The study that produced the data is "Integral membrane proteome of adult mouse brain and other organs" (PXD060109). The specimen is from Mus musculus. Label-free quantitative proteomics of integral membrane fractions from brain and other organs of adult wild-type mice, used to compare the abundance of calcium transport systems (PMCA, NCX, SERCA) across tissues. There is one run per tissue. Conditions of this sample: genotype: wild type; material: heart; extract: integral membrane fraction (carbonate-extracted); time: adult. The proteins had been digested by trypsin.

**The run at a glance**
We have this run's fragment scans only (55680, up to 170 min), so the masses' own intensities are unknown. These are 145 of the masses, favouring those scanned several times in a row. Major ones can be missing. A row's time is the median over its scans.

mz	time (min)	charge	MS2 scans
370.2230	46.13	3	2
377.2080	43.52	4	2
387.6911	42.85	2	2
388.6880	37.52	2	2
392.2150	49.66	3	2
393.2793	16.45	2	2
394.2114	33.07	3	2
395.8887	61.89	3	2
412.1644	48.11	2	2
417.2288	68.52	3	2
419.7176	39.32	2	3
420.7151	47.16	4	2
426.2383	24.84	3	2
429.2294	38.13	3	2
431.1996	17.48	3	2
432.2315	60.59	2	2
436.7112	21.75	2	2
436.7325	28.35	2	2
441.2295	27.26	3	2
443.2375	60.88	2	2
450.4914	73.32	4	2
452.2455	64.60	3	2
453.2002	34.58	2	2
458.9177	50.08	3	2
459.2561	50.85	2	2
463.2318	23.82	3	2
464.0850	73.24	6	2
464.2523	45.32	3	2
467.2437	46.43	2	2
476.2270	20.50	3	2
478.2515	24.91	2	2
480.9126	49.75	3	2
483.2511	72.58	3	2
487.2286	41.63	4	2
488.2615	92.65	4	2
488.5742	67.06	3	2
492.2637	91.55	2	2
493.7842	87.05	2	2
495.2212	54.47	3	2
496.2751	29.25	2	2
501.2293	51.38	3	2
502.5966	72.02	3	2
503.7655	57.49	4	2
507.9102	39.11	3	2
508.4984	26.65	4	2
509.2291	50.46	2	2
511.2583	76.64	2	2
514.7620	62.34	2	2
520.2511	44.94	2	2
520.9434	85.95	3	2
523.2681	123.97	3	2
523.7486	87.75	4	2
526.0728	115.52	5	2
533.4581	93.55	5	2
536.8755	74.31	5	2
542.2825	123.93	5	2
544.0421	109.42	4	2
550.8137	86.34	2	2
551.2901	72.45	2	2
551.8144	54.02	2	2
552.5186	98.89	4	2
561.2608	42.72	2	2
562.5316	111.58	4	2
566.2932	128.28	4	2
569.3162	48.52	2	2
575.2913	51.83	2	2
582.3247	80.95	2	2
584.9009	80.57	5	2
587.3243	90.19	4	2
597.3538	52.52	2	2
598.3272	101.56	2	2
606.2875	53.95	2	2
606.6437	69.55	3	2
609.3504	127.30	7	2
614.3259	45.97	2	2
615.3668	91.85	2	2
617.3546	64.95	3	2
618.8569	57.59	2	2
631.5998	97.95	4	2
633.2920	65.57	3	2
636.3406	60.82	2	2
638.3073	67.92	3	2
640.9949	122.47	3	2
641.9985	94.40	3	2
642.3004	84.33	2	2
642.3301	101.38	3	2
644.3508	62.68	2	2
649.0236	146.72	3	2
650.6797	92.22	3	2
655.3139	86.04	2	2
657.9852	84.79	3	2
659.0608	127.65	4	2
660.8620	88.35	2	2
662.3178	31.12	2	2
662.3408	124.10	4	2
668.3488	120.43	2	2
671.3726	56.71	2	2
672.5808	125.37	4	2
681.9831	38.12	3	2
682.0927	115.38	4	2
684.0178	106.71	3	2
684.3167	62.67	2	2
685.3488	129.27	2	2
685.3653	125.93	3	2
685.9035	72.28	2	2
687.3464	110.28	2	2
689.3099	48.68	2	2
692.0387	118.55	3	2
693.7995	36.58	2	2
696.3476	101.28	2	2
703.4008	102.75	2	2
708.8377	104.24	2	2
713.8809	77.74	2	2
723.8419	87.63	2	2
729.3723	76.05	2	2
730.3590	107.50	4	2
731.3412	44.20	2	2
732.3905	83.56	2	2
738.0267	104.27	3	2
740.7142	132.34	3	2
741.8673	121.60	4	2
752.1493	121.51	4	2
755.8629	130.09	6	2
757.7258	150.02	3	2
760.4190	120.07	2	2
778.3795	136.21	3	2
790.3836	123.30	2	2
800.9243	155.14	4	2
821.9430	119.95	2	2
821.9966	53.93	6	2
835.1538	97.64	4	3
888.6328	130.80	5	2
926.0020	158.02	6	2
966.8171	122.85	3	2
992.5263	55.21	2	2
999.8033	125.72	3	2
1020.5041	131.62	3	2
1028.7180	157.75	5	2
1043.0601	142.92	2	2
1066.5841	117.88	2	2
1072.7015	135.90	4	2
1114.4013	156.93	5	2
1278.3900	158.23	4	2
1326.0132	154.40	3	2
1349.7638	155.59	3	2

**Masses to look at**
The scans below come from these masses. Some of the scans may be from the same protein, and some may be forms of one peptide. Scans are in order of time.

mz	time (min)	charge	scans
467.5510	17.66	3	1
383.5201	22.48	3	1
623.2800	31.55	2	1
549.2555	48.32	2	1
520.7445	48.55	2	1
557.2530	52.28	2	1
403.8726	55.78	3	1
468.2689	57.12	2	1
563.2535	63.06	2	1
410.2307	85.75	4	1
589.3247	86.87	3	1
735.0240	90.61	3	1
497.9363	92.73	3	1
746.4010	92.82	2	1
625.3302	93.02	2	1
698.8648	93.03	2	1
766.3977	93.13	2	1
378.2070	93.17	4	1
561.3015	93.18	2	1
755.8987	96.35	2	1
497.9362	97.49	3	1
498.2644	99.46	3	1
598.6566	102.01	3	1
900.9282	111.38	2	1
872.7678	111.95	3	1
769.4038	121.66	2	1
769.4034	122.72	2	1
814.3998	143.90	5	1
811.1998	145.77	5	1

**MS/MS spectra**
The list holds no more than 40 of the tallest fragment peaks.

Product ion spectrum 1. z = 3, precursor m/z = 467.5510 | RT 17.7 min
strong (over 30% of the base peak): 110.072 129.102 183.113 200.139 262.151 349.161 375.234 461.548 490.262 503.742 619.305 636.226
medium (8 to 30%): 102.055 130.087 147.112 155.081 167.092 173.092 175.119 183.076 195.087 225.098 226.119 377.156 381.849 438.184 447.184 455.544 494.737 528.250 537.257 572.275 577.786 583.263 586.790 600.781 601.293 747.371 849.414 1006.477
Best candidate: EAGHGSDKEDISR - 99%
Ion assignments: y1 = 175.12, y2 = 262.15, y3 = 375.23, y4 = 490.26, y5 = 619.31, y9 = 1006.48, y9++ = 503.74, y10++ = 572.28, y10+++ = 381.85, y11++ = 600.78, y5-H2O = 601.29, y9-H2O++ = 494.74, b2-H2O = 183.08, b4-H2O = 377.16, a1 = 102.06, a2 = 173.09, precursor-H2O+++ = 461.55, int. GH-CO = 167.09, int. GH = 195.09, imm(H) = 110.07

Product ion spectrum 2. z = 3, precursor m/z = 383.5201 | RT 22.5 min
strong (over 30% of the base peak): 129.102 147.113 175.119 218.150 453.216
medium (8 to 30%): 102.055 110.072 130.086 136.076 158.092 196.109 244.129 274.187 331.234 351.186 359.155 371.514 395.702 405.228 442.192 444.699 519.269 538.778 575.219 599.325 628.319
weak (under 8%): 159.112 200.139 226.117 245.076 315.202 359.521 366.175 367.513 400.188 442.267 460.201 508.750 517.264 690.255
Best candidate: (+27.99)-SKDRDNMVR - 50%; or S(+27.99)KDRDNMVR - 40%
Ion assignments under the best match: y1 = 175.12, y2 = 274.19, y3 = 405.23, y4 = 519.27, y6++ = 395.70, y7++ = 453.22, y8++ = 517.26, b2 = 244.13, b3 = 359.16, y1-NH3 = 158.09, y7-NH3++ = 444.70, y8-NH3++ = 508.75, b2-H2O = 226.12

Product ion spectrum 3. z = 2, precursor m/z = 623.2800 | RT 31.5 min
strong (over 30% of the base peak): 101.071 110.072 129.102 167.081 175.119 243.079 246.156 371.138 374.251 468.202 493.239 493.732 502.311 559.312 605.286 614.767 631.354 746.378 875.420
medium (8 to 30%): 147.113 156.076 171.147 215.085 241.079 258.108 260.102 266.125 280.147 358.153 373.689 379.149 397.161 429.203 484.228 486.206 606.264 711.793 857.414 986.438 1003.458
Best candidate: (-17.03)-QMQEDEQKAR - 99%
Ion assignments: y1 = 175.12, y2 = 246.16, y3 = 374.25, y4 = 502.31, y5 = 631.35, y6 = 746.38, y6++ = 373.69, y7 = 875.42, b2 = 243.08, b3 = 371.14, y7-H2O = 857.41, y8-H2O++ = 493.24, y8-NH3++ = 493.73, a2 = 215.09, precursor-NH3++ = 614.77, int. QE = 258.11, imm(Q) = 101.07

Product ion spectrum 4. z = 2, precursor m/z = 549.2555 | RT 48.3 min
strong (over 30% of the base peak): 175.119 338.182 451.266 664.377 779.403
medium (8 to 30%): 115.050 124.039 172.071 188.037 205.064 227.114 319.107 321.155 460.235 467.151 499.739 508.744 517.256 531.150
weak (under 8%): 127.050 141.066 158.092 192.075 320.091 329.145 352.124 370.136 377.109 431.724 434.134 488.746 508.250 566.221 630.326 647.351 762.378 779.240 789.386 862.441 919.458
Best candidate: GGGM(+15.99)DNVLYR - 99%
Ion assignments: y1 = 175.12, y2 = 338.18, y3 = 451.27, y5 = 664.38, y6 = 779.40, b2 = 115.05, b3 = 172.07, b4 = 319.11, b5 = 434.13, y1-NH3 = 158.09, y2-NH3 = 321.16, y5-NH3 = 647.35, y6-NH3 = 762.38, y7-CH4SO = 862.44, y8-CH4SO = 919.46, b5-CH4SO = 370.14, b6-NH3 = 531.15, precursor-CH4SO++ = 517.26, int. GM(+15.99) = 205.06, int. GM(+15.99)D = 320.09, int. DNV = 329.15, int. M(+15.99)DN = 377.11

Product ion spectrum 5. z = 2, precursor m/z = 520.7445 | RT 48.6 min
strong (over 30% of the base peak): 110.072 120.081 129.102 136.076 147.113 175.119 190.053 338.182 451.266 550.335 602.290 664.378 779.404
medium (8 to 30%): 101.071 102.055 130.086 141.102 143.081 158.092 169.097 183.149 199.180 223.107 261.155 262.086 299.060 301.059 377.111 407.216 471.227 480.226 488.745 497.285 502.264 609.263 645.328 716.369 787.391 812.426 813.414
Compared with scan 4, the neutral mass is about 57.02 Da lighter. The peaks in common include scan 4's y1, y2, y3, y5 and y6. Shifted by that mass: scan 4's b4 to 262.09 (b3 here), b5 to 377.11 (b4 here).
Best candidate: GGM(+15.99)DNVLYR - 99%
Ion assignments: y1 = 175.12, y2 = 338.18, y3 = 451.27, y4 = 550.34, y5 = 664.38, y6 = 779.40, b3 = 262.09, b4 = 377.11, y1-NH3 = 158.09, precursor-CH4SO++ = 488.75, imm(Y) = 136.08

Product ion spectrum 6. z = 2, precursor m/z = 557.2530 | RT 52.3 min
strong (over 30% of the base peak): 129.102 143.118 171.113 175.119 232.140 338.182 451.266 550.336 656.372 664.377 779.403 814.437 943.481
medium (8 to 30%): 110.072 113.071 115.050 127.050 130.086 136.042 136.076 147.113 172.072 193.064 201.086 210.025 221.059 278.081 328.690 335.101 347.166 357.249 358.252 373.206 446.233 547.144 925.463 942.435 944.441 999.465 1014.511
Relative to scan 4, this peptide measures about 16.00 Da heavier. The peaks in common include scan 4's b2, b3, y1, y2, y3, y5 and y6. Moved by the same mass: that scan's b4 to 335.10.
Best candidate: GGGM(+31.99)DNVLYR - 90%
Ion assignments: y1 = 175.12, y2 = 338.18, y3 = 451.27, y4 = 550.34, y5 = 664.38, y6 = 779.40, y7 = 942.44, y8 = 999.47, b2 = 115.05, b3 = 172.07, b4 = 335.10, b6-NH3 = 547.14, int. GM(+31.99)-CO = 193.06, int. GM(+31.99) = 221.06, int. GGM(+31.99) = 278.08, imm(Y) = 136.08

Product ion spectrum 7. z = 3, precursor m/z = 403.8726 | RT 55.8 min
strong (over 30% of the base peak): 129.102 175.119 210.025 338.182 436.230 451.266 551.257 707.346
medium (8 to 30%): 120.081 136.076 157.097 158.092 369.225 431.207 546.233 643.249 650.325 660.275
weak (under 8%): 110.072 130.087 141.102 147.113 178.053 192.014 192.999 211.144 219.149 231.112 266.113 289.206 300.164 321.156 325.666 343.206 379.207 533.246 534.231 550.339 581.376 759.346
Compared with scan 6, this peptide measures about 96.10 Da heavier. The peaks in common include scan 6's y1, y2, y3 and y4. Shifted by that mass: scan 6's b4 to 431.21 (b5 here).
Best candidate: KGGGMDNVLYR - 99%
Ion assignments: y1 = 175.12, y2 = 338.18, y3 = 451.27, y4 = 550.34, b4 = 300.16, b5 = 431.21, b6 = 546.23, b7 = 660.28, b8 = 759.35, y1-NH3 = 158.09, y2-NH3 = 321.16, b7-NH3 = 643.25, imm(Y) = 136.08

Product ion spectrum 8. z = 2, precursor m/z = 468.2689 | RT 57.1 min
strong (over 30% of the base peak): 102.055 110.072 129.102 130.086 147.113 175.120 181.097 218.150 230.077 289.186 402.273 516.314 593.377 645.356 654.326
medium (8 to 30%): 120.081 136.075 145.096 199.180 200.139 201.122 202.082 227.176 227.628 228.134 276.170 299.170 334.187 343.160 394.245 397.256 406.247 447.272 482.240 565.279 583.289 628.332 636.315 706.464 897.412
Best candidate: NDLPVHLK - 95%
Ion assignments: y1 = 147.11, y3 = 397.26, y5 = 593.38, y6 = 706.46, b2 = 230.08, b3 = 343.16, y1-H2O = 129.10, y1-NH3 = 130.09, a2 = 202.08, int. PVH = 334.19, int. LPVH = 447.27, imm(H) = 110.07

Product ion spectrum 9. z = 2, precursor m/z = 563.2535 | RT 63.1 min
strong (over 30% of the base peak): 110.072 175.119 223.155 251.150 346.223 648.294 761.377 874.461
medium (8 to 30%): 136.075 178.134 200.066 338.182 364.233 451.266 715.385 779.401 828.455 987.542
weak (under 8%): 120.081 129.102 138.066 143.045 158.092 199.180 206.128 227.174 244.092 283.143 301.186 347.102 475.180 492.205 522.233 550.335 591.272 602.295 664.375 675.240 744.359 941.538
Relative to scan 4, the neutral mass is about 28.00 Da heavier. Shared peaks include that scan's y1, y2, y3, y5 and y6. Moved by the same mass: that scan's b2 to 143.05, b3 to 200.07, b4 to 347.10.
Best candidate: (+27.99)-GGGM(+15.99)DNVLYR - 85%
Ion assignments: y1 = 175.12, y2 = 338.18, y3 = 451.27, y4 = 550.34, y5 = 664.38, y6 = 779.40, b2 = 143.05, b3 = 200.07, b4 = 347.10, b7 = 675.24, y1-NH3 = 158.09, imm(Y) = 136.08

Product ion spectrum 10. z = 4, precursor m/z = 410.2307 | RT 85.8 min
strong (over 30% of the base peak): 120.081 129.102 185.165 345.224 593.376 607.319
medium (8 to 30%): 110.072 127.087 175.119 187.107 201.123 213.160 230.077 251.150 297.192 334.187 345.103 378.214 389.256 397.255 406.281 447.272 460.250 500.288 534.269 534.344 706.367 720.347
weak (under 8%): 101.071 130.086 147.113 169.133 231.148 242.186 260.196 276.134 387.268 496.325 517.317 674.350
Compared with scan 8, this peptide measures about 702.37 Da heavier. The peaks in common include that scan's y1, y3 and y5.
Best candidate: KLFQADNDLPVHLK - 99%
Ion assignments: y1 = 147.11, y2 = 260.20, y3 = 397.26, y4 = 496.33, y5 = 593.38, y5++ = 297.19, b2 = 242.19, b3 = 389.26, b4 = 517.32, y1-H2O = 129.10, y1-NH3 = 130.09, y6-NH3++ = 345.22, b4-NH3 = 500.29, int. PVH = 334.19, int. DND = 345.10, int. LPVH = 447.27, imm(Q) = 101.07, imm(H) = 110.07, imm(F) = 120.08

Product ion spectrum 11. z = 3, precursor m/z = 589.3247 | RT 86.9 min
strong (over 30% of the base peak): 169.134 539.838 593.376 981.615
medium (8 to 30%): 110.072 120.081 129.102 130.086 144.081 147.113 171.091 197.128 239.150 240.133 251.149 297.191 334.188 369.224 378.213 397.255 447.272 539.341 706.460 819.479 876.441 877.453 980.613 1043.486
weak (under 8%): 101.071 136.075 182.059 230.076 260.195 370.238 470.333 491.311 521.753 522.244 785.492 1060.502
Compared with scan 10, this peptide measures about 128.06 Da heavier. Shared peaks include scan 10's y1, y2, y3, y5 and y5++.
Best candidate: QKLFQADNDLPVHLK - 90%
Ion assignments: y1 = 147.11, y2 = 260.20, y3 = 397.26, y5 = 593.38, y5++ = 297.19, y6 = 706.46, b9 = 1060.50, y1-H2O = 129.10, y1-NH3 = 130.09, b2-H2O = 239.15, b2-NH3 = 240.13, b2-H2O++ = 120.08, b9-NH3 = 1043.49, b9-H2O++ = 521.75, b9-NH3++ = 522.24, a1 = 101.07, int. PVH = 334.19, int. LPVH = 447.27, imm(H) = 110.07

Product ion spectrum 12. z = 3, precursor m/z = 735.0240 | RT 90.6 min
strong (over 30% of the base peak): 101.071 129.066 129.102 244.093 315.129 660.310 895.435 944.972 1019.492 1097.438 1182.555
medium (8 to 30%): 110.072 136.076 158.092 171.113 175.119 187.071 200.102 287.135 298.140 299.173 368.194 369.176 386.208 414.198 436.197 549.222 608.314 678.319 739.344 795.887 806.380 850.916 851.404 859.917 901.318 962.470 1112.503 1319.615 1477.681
Best candidate: GADAVAQISAHYGGVQEIC(+57.02)TR - 99%
Ion assignments: y1 = 175.12, y3 = 436.20, y5 = 678.32, y6 = 806.38, y8 = 962.47, y9 = 1019.49, y10 = 1182.56, y11 = 1319.62, y11++ = 660.31, y13 = 1477.68, y13++ = 739.34, y14++ = 795.89, y15++ = 859.92, y16++ = 895.44, y17++ = 944.97, b2 = 129.07, b3 = 244.09, b4 = 315.13, b5 = 414.20, y1-NH3 = 158.09, y15-H2O++ = 850.92, y15-NH3++ = 851.40, a2 = 101.07, a4 = 287.14, int. AV = 171.11, int. AD = 187.07, int. AQ = 200.10, int. VAQ = 299.17, imm(H) = 110.07, imm(Y) = 136.08

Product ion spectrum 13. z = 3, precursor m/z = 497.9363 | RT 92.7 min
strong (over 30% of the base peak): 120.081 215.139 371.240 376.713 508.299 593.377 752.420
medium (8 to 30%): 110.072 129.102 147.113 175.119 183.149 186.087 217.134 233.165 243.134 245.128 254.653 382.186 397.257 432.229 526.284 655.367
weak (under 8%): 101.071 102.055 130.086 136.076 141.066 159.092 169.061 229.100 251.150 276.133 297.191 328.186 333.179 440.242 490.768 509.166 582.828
Best candidate: LFQAD(-18.01)NDLPVHLK - 20%; or LFQADND(-18.01)LPVHLK - 20%
Ion assignments under the best match: y1 = 147.11, y3 = 397.26, y5 = 593.38, y5++ = 297.19, y1-H2O = 129.10, y1-NH3 = 130.09, a2 = 233.17, imm(Q) = 101.07, imm(H) = 110.07, imm(F) = 120.08

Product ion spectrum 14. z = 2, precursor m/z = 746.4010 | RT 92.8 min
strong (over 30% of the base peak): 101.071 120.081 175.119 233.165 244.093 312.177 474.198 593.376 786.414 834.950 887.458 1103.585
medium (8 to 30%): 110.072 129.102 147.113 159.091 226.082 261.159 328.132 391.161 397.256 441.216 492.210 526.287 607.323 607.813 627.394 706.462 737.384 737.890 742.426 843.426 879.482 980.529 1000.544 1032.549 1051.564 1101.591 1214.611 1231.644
Best candidate: LFQAD(-18.01)NDLPVHLK - 45%; or LFQADND(-18.01)LPVHLK - 40%
Ion assignments under the best match: y1 = 147.11, y3 = 397.26, y5 = 593.38, y6 = 706.46, y9 = 1032.55, y10 = 1103.59, y11 = 1231.64, b2 = 261.16, y1-H2O = 129.10, y11-H2O++ = 607.32, a2 = 233.17, precursor-NH3++ = 737.89, imm(Q) = 101.07, imm(H) = 110.07, imm(F) = 120.08

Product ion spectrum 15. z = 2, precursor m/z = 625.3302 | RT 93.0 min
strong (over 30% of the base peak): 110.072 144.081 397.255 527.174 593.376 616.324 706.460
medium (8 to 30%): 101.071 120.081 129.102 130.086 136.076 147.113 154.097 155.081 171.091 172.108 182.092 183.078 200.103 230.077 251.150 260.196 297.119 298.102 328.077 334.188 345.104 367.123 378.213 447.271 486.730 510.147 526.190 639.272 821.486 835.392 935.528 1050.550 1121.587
Relative to scan 8, this peptide measures about 314.12 Da heavier. Shared peaks include that scan's y1, y3, y5 and y6.
Best candidate: QADNDLPVHLK - 99%
Ion assignments: y1 = 147.11, y2 = 260.20, y3 = 397.26, y5 = 593.38, y6 = 706.46, y7 = 821.49, y8 = 935.53, y9 = 1050.55, y10 = 1121.59, b2 = 200.10, y1-H2O = 129.10, y1-NH3 = 130.09, b2-H2O = 182.09, b2-NH3 = 183.08, b3-H2O = 297.12, b3-NH3 = 298.10, b5-H2O = 526.19, b5-NH3 = 527.17, b6-H2O = 639.27, b8-H2O = 835.39, b9-H2O++ = 486.73, a1 = 101.07, a2 = 172.11, precursor-H2O++ = 616.32, int. DN = 230.08, int. HL = 251.15, int. PVH = 334.19, int. DND = 345.10, int. LPVH = 447.27, imm(H) = 110.07

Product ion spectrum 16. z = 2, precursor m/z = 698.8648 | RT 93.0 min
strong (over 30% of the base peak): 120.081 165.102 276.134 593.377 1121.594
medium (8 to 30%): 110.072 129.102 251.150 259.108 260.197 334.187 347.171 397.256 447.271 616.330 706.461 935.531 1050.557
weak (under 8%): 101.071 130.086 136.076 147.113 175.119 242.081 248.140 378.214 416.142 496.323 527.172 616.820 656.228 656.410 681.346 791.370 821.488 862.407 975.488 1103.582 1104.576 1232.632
Relative to scan 15, the neutral mass is about 147.07 Da heavier. The peaks in common include scan 15's y2, y3, y5, y6, y7, y8, y9 and y10. Shifted by that mass: scan 15's b2 to 347.17 (b3 here).
Best candidate: FQADNDLPVHLK - 99%
Ion assignments: y1 = 147.11, y2 = 260.20, y3 = 397.26, y4 = 496.32, y5 = 593.38, y6 = 706.46, y7 = 821.49, y8 = 935.53, y9 = 1050.56, y10 = 1121.59, b2 = 276.13, b3 = 347.17, y1-H2O = 129.10, y1-NH3 = 130.09, y10-H2O = 1103.58, y10-NH3 = 1104.58, y11-NH3 = 1232.63, y11-H2O++ = 616.33, y11-NH3++ = 616.82, b2-NH3 = 259.11, a2 = 248.14, int. HL = 251.15, int. PVH = 334.19, int. ADND = 416.14, int. LPVH = 447.27, imm(Q) = 101.07, imm(H) = 110.07, imm(F) = 120.08

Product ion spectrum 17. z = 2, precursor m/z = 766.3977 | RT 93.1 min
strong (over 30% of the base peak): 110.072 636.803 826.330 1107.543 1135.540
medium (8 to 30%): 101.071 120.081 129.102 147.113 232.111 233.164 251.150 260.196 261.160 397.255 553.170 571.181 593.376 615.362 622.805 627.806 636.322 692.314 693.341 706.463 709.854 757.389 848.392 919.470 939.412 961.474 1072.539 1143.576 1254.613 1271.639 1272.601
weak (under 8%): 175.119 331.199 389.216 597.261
Relative to scan 10, the neutral mass is about 106.11 Da lighter. The peaks in common include that scan's y1, y2, y3 and y5.
Best candidate: LFQADNDLPVHLK and a sodium ion in place of a proton (+21.982 Da), position not fixed by the fragments - 90%
Ion assignments: y1 = 147.11, y2 = 260.20, y3 = 397.26, y5 = 593.38, y6 = 706.46, y9 = 1072.54, y10 = 1143.58, y11 = 1271.64, y11++ = 636.32, y12++ = 709.85, b2 = 261.16, b3 = 389.22, b7 = 826.33, b8 = 939.41, b10 = 1135.54, b11 = 1272.60, b11++ = 636.80, b12++ = 693.34, y1-H2O = 129.10, y11-NH3 = 1254.61, a2 = 233.16, a10 = 1107.54, precursor-H2O++ = 757.39, int. HL = 251.15, imm(Q) = 101.07, imm(H) = 110.07, imm(F) = 120.08

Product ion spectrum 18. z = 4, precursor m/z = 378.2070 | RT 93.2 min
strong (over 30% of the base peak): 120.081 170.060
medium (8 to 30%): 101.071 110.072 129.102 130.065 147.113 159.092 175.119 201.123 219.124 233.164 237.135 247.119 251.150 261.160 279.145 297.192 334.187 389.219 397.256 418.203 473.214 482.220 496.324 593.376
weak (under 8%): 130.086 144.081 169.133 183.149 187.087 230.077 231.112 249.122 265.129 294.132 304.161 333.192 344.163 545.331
Compared with scan 17, the neutral mass is about 21.98 Da lighter. Shared peaks include scan 17's b2, b3, y1, y3 and y5.
Best candidate: LFQADNDLPVHLK - 99%
Ion assignments: y1 = 147.11, y3 = 397.26, y4 = 496.32, y5 = 593.38, y5++ = 297.19, b2 = 261.16, b3 = 389.22, y1-H2O = 129.10, y1-NH3 = 130.09, a2 = 233.16, int. PVH = 334.19, imm(Q) = 101.07, imm(H) = 110.07, imm(F) = 120.08

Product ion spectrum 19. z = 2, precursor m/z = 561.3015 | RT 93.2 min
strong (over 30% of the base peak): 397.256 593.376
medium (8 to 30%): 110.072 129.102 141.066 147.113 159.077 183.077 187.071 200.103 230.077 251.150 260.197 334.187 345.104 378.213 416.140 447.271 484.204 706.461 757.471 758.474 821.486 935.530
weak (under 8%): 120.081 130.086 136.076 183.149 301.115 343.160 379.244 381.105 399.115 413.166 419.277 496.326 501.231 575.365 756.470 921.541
Relative to scan 15, this peptide measures about 128.06 Da lighter. Shared peaks include scan 15's y1, y2, y3, y5, y6, y7 and y8.
Best candidate: ADNDLPVHLK - 99%
Ion assignments: y1 = 147.11, y2 = 260.20, y3 = 397.26, y4 = 496.33, y5 = 593.38, y6 = 706.46, y7 = 821.49, y8 = 935.53, b2 = 187.07, b3 = 301.12, b4 = 416.14, y1-H2O = 129.10, y1-NH3 = 130.09, y3-H2O = 379.24, b4-NH3 = 399.12, a2 = 159.08, int. DN = 230.08, int. HL = 251.15, int. PVH = 334.19, int. NDL = 343.16, int. DND = 345.10, int. LPVH = 447.27, imm(H) = 110.07

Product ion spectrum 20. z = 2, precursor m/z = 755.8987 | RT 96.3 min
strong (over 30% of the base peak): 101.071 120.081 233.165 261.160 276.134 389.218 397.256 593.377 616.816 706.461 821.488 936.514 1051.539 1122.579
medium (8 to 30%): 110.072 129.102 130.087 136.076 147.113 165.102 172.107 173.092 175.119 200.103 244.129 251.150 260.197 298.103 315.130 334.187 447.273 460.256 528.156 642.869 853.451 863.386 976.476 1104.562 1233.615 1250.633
Against scan 18, the neutral mass is about 0.98 Da heavier. The peaks in common include that scan's b2, b3, y1, y3 and y5.
Best candidate: LFQADN(+0.98)DLPVHLK - 99%
Ion assignments: y1 = 147.11, y2 = 260.20, y3 = 397.26, y5 = 593.38, y6 = 706.46, y7 = 821.49, y8 = 936.51, y9 = 1051.54, y10 = 1122.58, y11 = 1250.63, b2 = 261.16, b3 = 389.22, b4 = 460.26, y1-H2O = 129.10, y1-NH3 = 130.09, y10-H2O = 1104.56, y11-NH3 = 1233.62, y11-H2O++ = 616.82, a2 = 233.17, int. QA-CO = 172.11, int. QA = 200.10, int. HL = 251.15, int. FQ = 276.13, int. QAD = 315.13, int. PVH = 334.19, int. LPVH = 447.27, imm(Q) = 101.07, imm(H) = 110.07, imm(F) = 120.08

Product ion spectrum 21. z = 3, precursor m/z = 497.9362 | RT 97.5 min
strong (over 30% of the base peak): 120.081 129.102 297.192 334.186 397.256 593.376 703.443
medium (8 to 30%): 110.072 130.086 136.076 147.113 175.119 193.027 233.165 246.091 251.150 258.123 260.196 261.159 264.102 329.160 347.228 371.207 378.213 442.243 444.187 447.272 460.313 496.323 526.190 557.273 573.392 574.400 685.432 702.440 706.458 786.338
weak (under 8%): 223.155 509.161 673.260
Best candidate: LFQAD(-18.01)NDLPVHLK - 40%; or LFQADND(-18.01)LPVHLK - 30%
Ion assignments under the best match: y1 = 147.11, y2 = 260.20, y3 = 397.26, y4 = 496.32, y5 = 593.38, y5++ = 297.19, y6 = 706.46, b2 = 261.16, b5 = 557.27, b7 = 786.34, y1-H2O = 129.10, y1-NH3 = 130.09, b3-H2O = 371.21, b4-H2O = 442.24, a2 = 233.17, int. HL-CO = 223.16, int. HL = 251.15, int. PVH = 334.19, int. FQAD(-18.01) = 444.19, int. LPVH = 447.27, imm(H) = 110.07, imm(F) = 120.08

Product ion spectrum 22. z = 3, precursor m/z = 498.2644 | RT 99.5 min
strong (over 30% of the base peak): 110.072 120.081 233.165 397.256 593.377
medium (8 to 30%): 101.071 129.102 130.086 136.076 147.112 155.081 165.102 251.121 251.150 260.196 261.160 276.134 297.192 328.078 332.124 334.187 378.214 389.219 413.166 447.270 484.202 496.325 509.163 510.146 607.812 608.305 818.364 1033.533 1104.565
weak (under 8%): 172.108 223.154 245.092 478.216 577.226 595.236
Compared with scan 18, the neutral mass is about 17.03 Da lighter. The peaks in common include that scan's b2, b3, y1, y3, y4, y5 and y5++.
Best candidate: LFQADN(-17.03)DLPVHLK - 70%
Ion assignments: y1 = 147.11, y2 = 260.20, y3 = 397.26, y4 = 496.33, y5 = 593.38, y5++ = 297.19, y9 = 1033.53, y10 = 1104.57, b2 = 261.16, b3 = 389.22, y1-H2O = 129.10, y1-NH3 = 130.09, y11-H2O++ = 607.81, a2 = 233.17, int. HL-CO = 223.15, int. HL = 251.15, int. FQ = 276.13, int. DN(-17.03)D = 328.08, int. PVH = 334.19, int. LPVH = 447.27, imm(Q) = 101.07, imm(H) = 110.07, imm(F) = 120.08

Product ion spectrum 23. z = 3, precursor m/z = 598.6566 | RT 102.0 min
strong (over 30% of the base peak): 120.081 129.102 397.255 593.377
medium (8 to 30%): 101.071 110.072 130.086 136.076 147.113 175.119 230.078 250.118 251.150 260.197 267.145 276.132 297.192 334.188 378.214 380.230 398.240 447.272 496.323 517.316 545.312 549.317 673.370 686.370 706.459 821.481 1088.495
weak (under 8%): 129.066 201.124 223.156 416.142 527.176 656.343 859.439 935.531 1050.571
Against scan 11, the neutral mass is about 28.00 Da heavier. The peaks in common include that scan's y1, y2, y3, y5, y5++ and y6. Shifted by that mass: that scan's b9 to 1088.50.
Best candidate: (+27.99)-QKLFQADNDLPVHLK - 85%
Ion assignments: y1 = 147.11, y2 = 260.20, y3 = 397.26, y4 = 496.32, y5 = 593.38, y5++ = 297.19, y6 = 706.46, y7 = 821.48, y8 = 935.53, y9 = 1050.57, b3 = 398.24, b4 = 545.31, b5 = 673.37, b7 = 859.44, b9 = 1088.50, y1-H2O = 129.10, y1-NH3 = 130.09, b2-H2O = 267.15, b3-H2O = 380.23, b5-NH3 = 656.34, a1 = 129.07, a4 = 517.32, int. HL-CO = 223.16, int. DN = 230.08, int. HL = 251.15, int. FQ = 276.13, int. PVH = 334.19, int. ADND = 416.14, int. LPVH = 447.27, imm(Q) = 101.07, imm(H) = 110.07, imm(F) = 120.08

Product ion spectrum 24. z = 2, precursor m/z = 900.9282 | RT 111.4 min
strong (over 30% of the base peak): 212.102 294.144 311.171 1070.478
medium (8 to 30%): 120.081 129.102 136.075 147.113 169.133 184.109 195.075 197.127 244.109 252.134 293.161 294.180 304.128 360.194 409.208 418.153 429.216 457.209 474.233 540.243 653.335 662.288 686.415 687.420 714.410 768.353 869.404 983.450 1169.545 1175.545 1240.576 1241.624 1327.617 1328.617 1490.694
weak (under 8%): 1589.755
Best candidate: NPVYSAVSNTDLMDFK - 99%
Ion assignments: y1 = 147.11, y2 = 294.18, y3 = 409.21, y4 = 540.24, y5 = 653.34, y6 = 768.35, y7 = 869.40, y8 = 983.45, y9 = 1070.48, y10 = 1169.55, y11 = 1240.58, y12 = 1327.62, y13 = 1490.69, y14 = 1589.76, b2 = 212.10, b3 = 311.17, b4 = 474.23, y1-H2O = 129.10, b2-NH3 = 195.08, b3-H2O = 293.16, b3-NH3 = 294.14, b4-NH3 = 457.21, a2 = 184.11, int. PV-CO = 169.13, int. PV = 197.13, int. PVY = 360.19, int. SNTD = 418.15, imm(F) = 120.08, imm(Y) = 136.08, y12 isotope = 1328.62

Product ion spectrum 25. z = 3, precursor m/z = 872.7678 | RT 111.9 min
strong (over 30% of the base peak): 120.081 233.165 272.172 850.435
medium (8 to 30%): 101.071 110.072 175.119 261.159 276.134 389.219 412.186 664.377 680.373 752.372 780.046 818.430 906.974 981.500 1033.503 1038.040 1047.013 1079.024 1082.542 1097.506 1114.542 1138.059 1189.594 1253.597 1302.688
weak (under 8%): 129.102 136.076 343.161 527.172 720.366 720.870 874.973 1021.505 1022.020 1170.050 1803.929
Relative to scan 18, the neutral mass is about 1106.48 Da heavier. Shared peaks include that scan's b2 and b3. Moved by the same mass, divided by the ion's charge: that scan's y1 to 1253.60 (y11 here), y5++ to 850.44 (y15++ here).
Best candidate: LFQADNDLPVHLK(+27.99)GGGM(+15.99)DNVLYR - 90%
Ion assignments: y1 = 175.12, y5 = 664.38, y10 = 1097.51, y11 = 1253.60, y13++ = 752.37, y15++ = 850.44, y16++ = 906.97, y18++ = 1021.51, y19++ = 1079.02, y20++ = 1114.54, b2 = 261.16, b3 = 389.22, y10-CH4SO = 1033.50, y11-CH4SO = 1189.59, y12-CH4SO = 1302.69, y15-CH4SO++ = 818.43, y16-CH4SO++ = 874.97, y20-CH4SO++ = 1082.54, y21-NH3++ = 1170.05, a2 = 233.17, int. FQ = 276.13, int. NDL = 343.16, imm(Q) = 101.07, imm(H) = 110.07, imm(F) = 120.08, imm(Y) = 136.08

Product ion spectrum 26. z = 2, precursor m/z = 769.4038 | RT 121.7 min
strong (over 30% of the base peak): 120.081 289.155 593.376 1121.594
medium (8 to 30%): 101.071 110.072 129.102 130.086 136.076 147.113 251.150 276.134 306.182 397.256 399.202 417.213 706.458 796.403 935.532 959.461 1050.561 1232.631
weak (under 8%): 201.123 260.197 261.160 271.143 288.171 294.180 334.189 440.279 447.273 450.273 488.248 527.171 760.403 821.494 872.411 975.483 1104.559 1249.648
Relative to scan 18, this peptide measures about 27.99 Da heavier. Shared peaks include scan 18's y1, y3 and y5. Shifted by that mass: scan 18's b2 to 289.16, b3 to 417.21.
Best candidate: (+27.99)-LFQADNDLPVHLK - 80%
Ion assignments: y1 = 147.11, y2 = 260.20, y3 = 397.26, y5 = 593.38, y6 = 706.46, y7 = 821.49, y8 = 935.53, y9 = 1050.56, y10 = 1121.59, y11 = 1249.65, b2 = 289.16, b3 = 417.21, b4 = 488.25, y1-H2O = 129.10, y1-NH3 = 130.09, y10-NH3 = 1104.56, y11-NH3 = 1232.63, b2-H2O = 271.14, b3-H2O = 399.20, a2 = 261.16, precursor-H2O++ = 760.40, int. HL = 251.15, int. FQ = 276.13, int. PVH = 334.19, int. LPVH = 447.27, imm(Q) = 101.07, imm(H) = 110.07, imm(F) = 120.08

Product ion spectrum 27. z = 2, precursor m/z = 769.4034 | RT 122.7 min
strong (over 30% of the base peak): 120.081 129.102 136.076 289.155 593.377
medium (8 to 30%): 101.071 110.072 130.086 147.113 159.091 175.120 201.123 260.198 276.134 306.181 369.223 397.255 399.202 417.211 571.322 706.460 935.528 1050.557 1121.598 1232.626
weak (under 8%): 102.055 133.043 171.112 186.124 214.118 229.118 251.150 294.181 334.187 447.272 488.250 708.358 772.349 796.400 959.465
Relative to scan 18, this peptide measures about 27.99 Da heavier. Recurring here: scan 18's y1, y3 and y5. Shifted by that mass: scan 18's b2 to 289.16, b3 to 417.21.
Best candidate: (+27.99)-LFQADNDLPVHLK - 85%
Ion assignments: y1 = 147.11, y2 = 260.20, y3 = 397.26, y5 = 593.38, y6 = 706.46, y8 = 935.53, y9 = 1050.56, y10 = 1121.60, b2 = 289.16, b3 = 417.21, b4 = 488.25, y1-H2O = 129.10, y1-NH3 = 130.09, y11-NH3 = 1232.63, b3-H2O = 399.20, int. DL-CO = 201.12, int. DL = 229.12, int. HL = 251.15, int. FQ = 276.13, int. PVH = 334.19, int. LPVH = 447.27, imm(Q) = 101.07, imm(H) = 110.07, imm(F) = 120.08

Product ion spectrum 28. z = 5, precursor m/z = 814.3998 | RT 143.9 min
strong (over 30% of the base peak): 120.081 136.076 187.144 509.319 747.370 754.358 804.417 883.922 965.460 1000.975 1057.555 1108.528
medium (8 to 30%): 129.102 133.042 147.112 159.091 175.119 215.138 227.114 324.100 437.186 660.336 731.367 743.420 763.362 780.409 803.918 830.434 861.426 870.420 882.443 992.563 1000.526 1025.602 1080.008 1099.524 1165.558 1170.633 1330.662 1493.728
Best candidate: GGGMDNVLYRLTM(+15.99)TLTLGGTAYC(+57.02)LYC(+57.02)LGWASFPHKK - 50%; or GGGM(+15.99)DNVLYRLTMTLTLGGTAYC(+57.02)LYC(+57.02)LGWASFPHKK - 40%
Ion assignments under the best match: y1 = 147.11, y4 = 509.32, y6 = 743.42, y8 = 1000.53, y9 = 1057.56, y10 = 1170.63, y11 = 1330.66, y12 = 1493.73, y12++ = 747.37, y13++ = 803.92, y14++ = 883.92, y15++ = 965.46, y16++ = 1000.98, y18++ = 1080.01, y19++ = 1108.53, b14++ = 763.36, b16++ = 870.42, y1-H2O = 129.10, y19-H2O++ = 1099.52, b14-H2O++ = 754.36, b16-H2O++ = 861.43, int. LT-CO = 187.14, int. LT = 215.14, int. YC(+57.02) = 324.10, int. YC(+57.02)L = 437.19, imm(F) = 120.08, imm(C(cam)) = 133.04, imm(Y) = 136.08, imm(W) = 159.09, y13++ isotope = 804.42

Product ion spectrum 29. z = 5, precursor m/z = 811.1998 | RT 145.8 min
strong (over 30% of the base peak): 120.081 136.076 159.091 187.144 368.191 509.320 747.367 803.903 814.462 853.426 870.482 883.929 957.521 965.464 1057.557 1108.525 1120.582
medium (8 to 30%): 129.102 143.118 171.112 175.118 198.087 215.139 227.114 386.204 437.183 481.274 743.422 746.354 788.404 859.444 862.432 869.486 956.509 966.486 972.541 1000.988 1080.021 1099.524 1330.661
Best candidate: GGGMDNVLYRLTMTLTLGGTAYC(+57.02)LYC(+57.02)LGWASFPHKK - 90%
Ion assignments: y4 = 509.32, y6 = 743.42, y7 = 814.46, y9 = 1057.56, y11 = 1330.66, y12++ = 747.37, y13++ = 803.90, y14++ = 883.93, y15++ = 965.46, y16++ = 1000.99, y18++ = 1080.02, y19++ = 1108.53, b16++ = 862.43, y1-H2O = 129.10, y19-H2O++ = 1099.52, b14-H2O++ = 746.35, b16-H2O++ = 853.43, int. LG-CO = 143.12, int. LG = 171.11, int. LT-CO = 187.14, int. LT = 215.14, int. YC(+57.02)L = 437.18, imm(F) = 120.08, imm(Y) = 136.08, imm(W) = 159.09

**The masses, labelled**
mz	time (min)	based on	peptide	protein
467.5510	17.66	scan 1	EAGHGSDKEDISR	Atp2b4
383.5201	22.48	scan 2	(+27.99)-SKDRDNMVR (site uncertain)	Atp2b4
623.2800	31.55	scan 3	(-17.03)-QMQEDEQKAR	Palm
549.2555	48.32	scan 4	GGGM(+15.99)DNVLYR	Cox7a1
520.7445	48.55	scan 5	GGM(+15.99)DNVLYR	Cox7a1
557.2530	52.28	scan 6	GGGM(+31.99)DNVLYR	Cox7a1
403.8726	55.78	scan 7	KGGGMDNVLYR	Cox7a1
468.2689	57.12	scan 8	NDLPVHLK	Cox7a1
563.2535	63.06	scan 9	(+27.99)-GGGM(+15.99)DNVLYR	Cox7a1
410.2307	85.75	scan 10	KLFQADNDLPVHLK	Cox7a1
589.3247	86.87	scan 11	QKLFQADNDLPVHLK	Cox7a1
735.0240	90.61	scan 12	GADAVAQISAHYGGVQEIC(+57.02)TR	Atp2b4
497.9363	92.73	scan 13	LFQAD(-18.01)NDLPVHLK (only a guess)	Cox7a1, if the peptide is right
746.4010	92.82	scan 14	LFQAD(-18.01)NDLPVHLK (site uncertain)	Cox7a1
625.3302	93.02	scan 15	QADNDLPVHLK	Cox7a1
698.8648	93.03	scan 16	FQADNDLPVHLK	Cox7a1
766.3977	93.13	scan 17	LFQADNDLPVHLK with a sodium ion in place of a proton (+21.982 Da) (unlocalised)	Cox7a1
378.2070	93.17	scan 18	LFQADNDLPVHLK	Cox7a1
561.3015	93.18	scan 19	ADNDLPVHLK	Cox7a1
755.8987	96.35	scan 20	LFQADN(+0.98)DLPVHLK	Cox7a1
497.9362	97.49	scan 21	LFQAD(-18.01)NDLPVHLK (only a guess)	Cox7a1, if the peptide is right
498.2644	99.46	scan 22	LFQADN(-17.03)DLPVHLK (uncertain)	Cox7a1, if the peptide is right
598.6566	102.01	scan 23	(+27.99)-QKLFQADNDLPVHLK	Cox7a1
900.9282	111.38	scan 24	NPVYSAVSNTDLMDFK	Nppa
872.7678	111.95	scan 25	LFQADNDLPVHLK(+27.99)GGGM(+15.99)DNVLYR	Cox7a1
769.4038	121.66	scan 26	(+27.99)-LFQADNDLPVHLK (uncertain)	Cox7a1, if the peptide is right
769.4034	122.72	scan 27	(+27.99)-LFQADNDLPVHLK	Cox7a1
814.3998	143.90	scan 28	GGGMDNVLYRLTM(+15.99)TLTLGGTAYC(+57.02)LYC(+57.02)LGWASFPHKK (site uncertain)	Cox7a1
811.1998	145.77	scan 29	GGGMDNVLYRLTMTLTLGGTAYC(+57.02)LYC(+57.02)LGWASFPHKK	Cox7a1

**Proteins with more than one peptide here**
- Scans 1, 2 and 12: 3 peptides of Plasma membrane calcium-transporting ATPase 4 (Atp2b4, Q6Q477). These scans cover residues 37-57, 617-625 and 1060-1072 of its 1205 residues.
- Scans 4, 5, 6, 7, 8, 9, 10, 11, 14, 15, 16, 17, 18, 19, 20, 23, 25, 27, 28 and 29: 12 peptides of Cytochrome c oxidase subunit 7A1, mitochondrial (Cox7a1, P56392). These scans cover residues 30-80 of its 80 residues. Scans 13, 21, 22 and 26 may belong here too.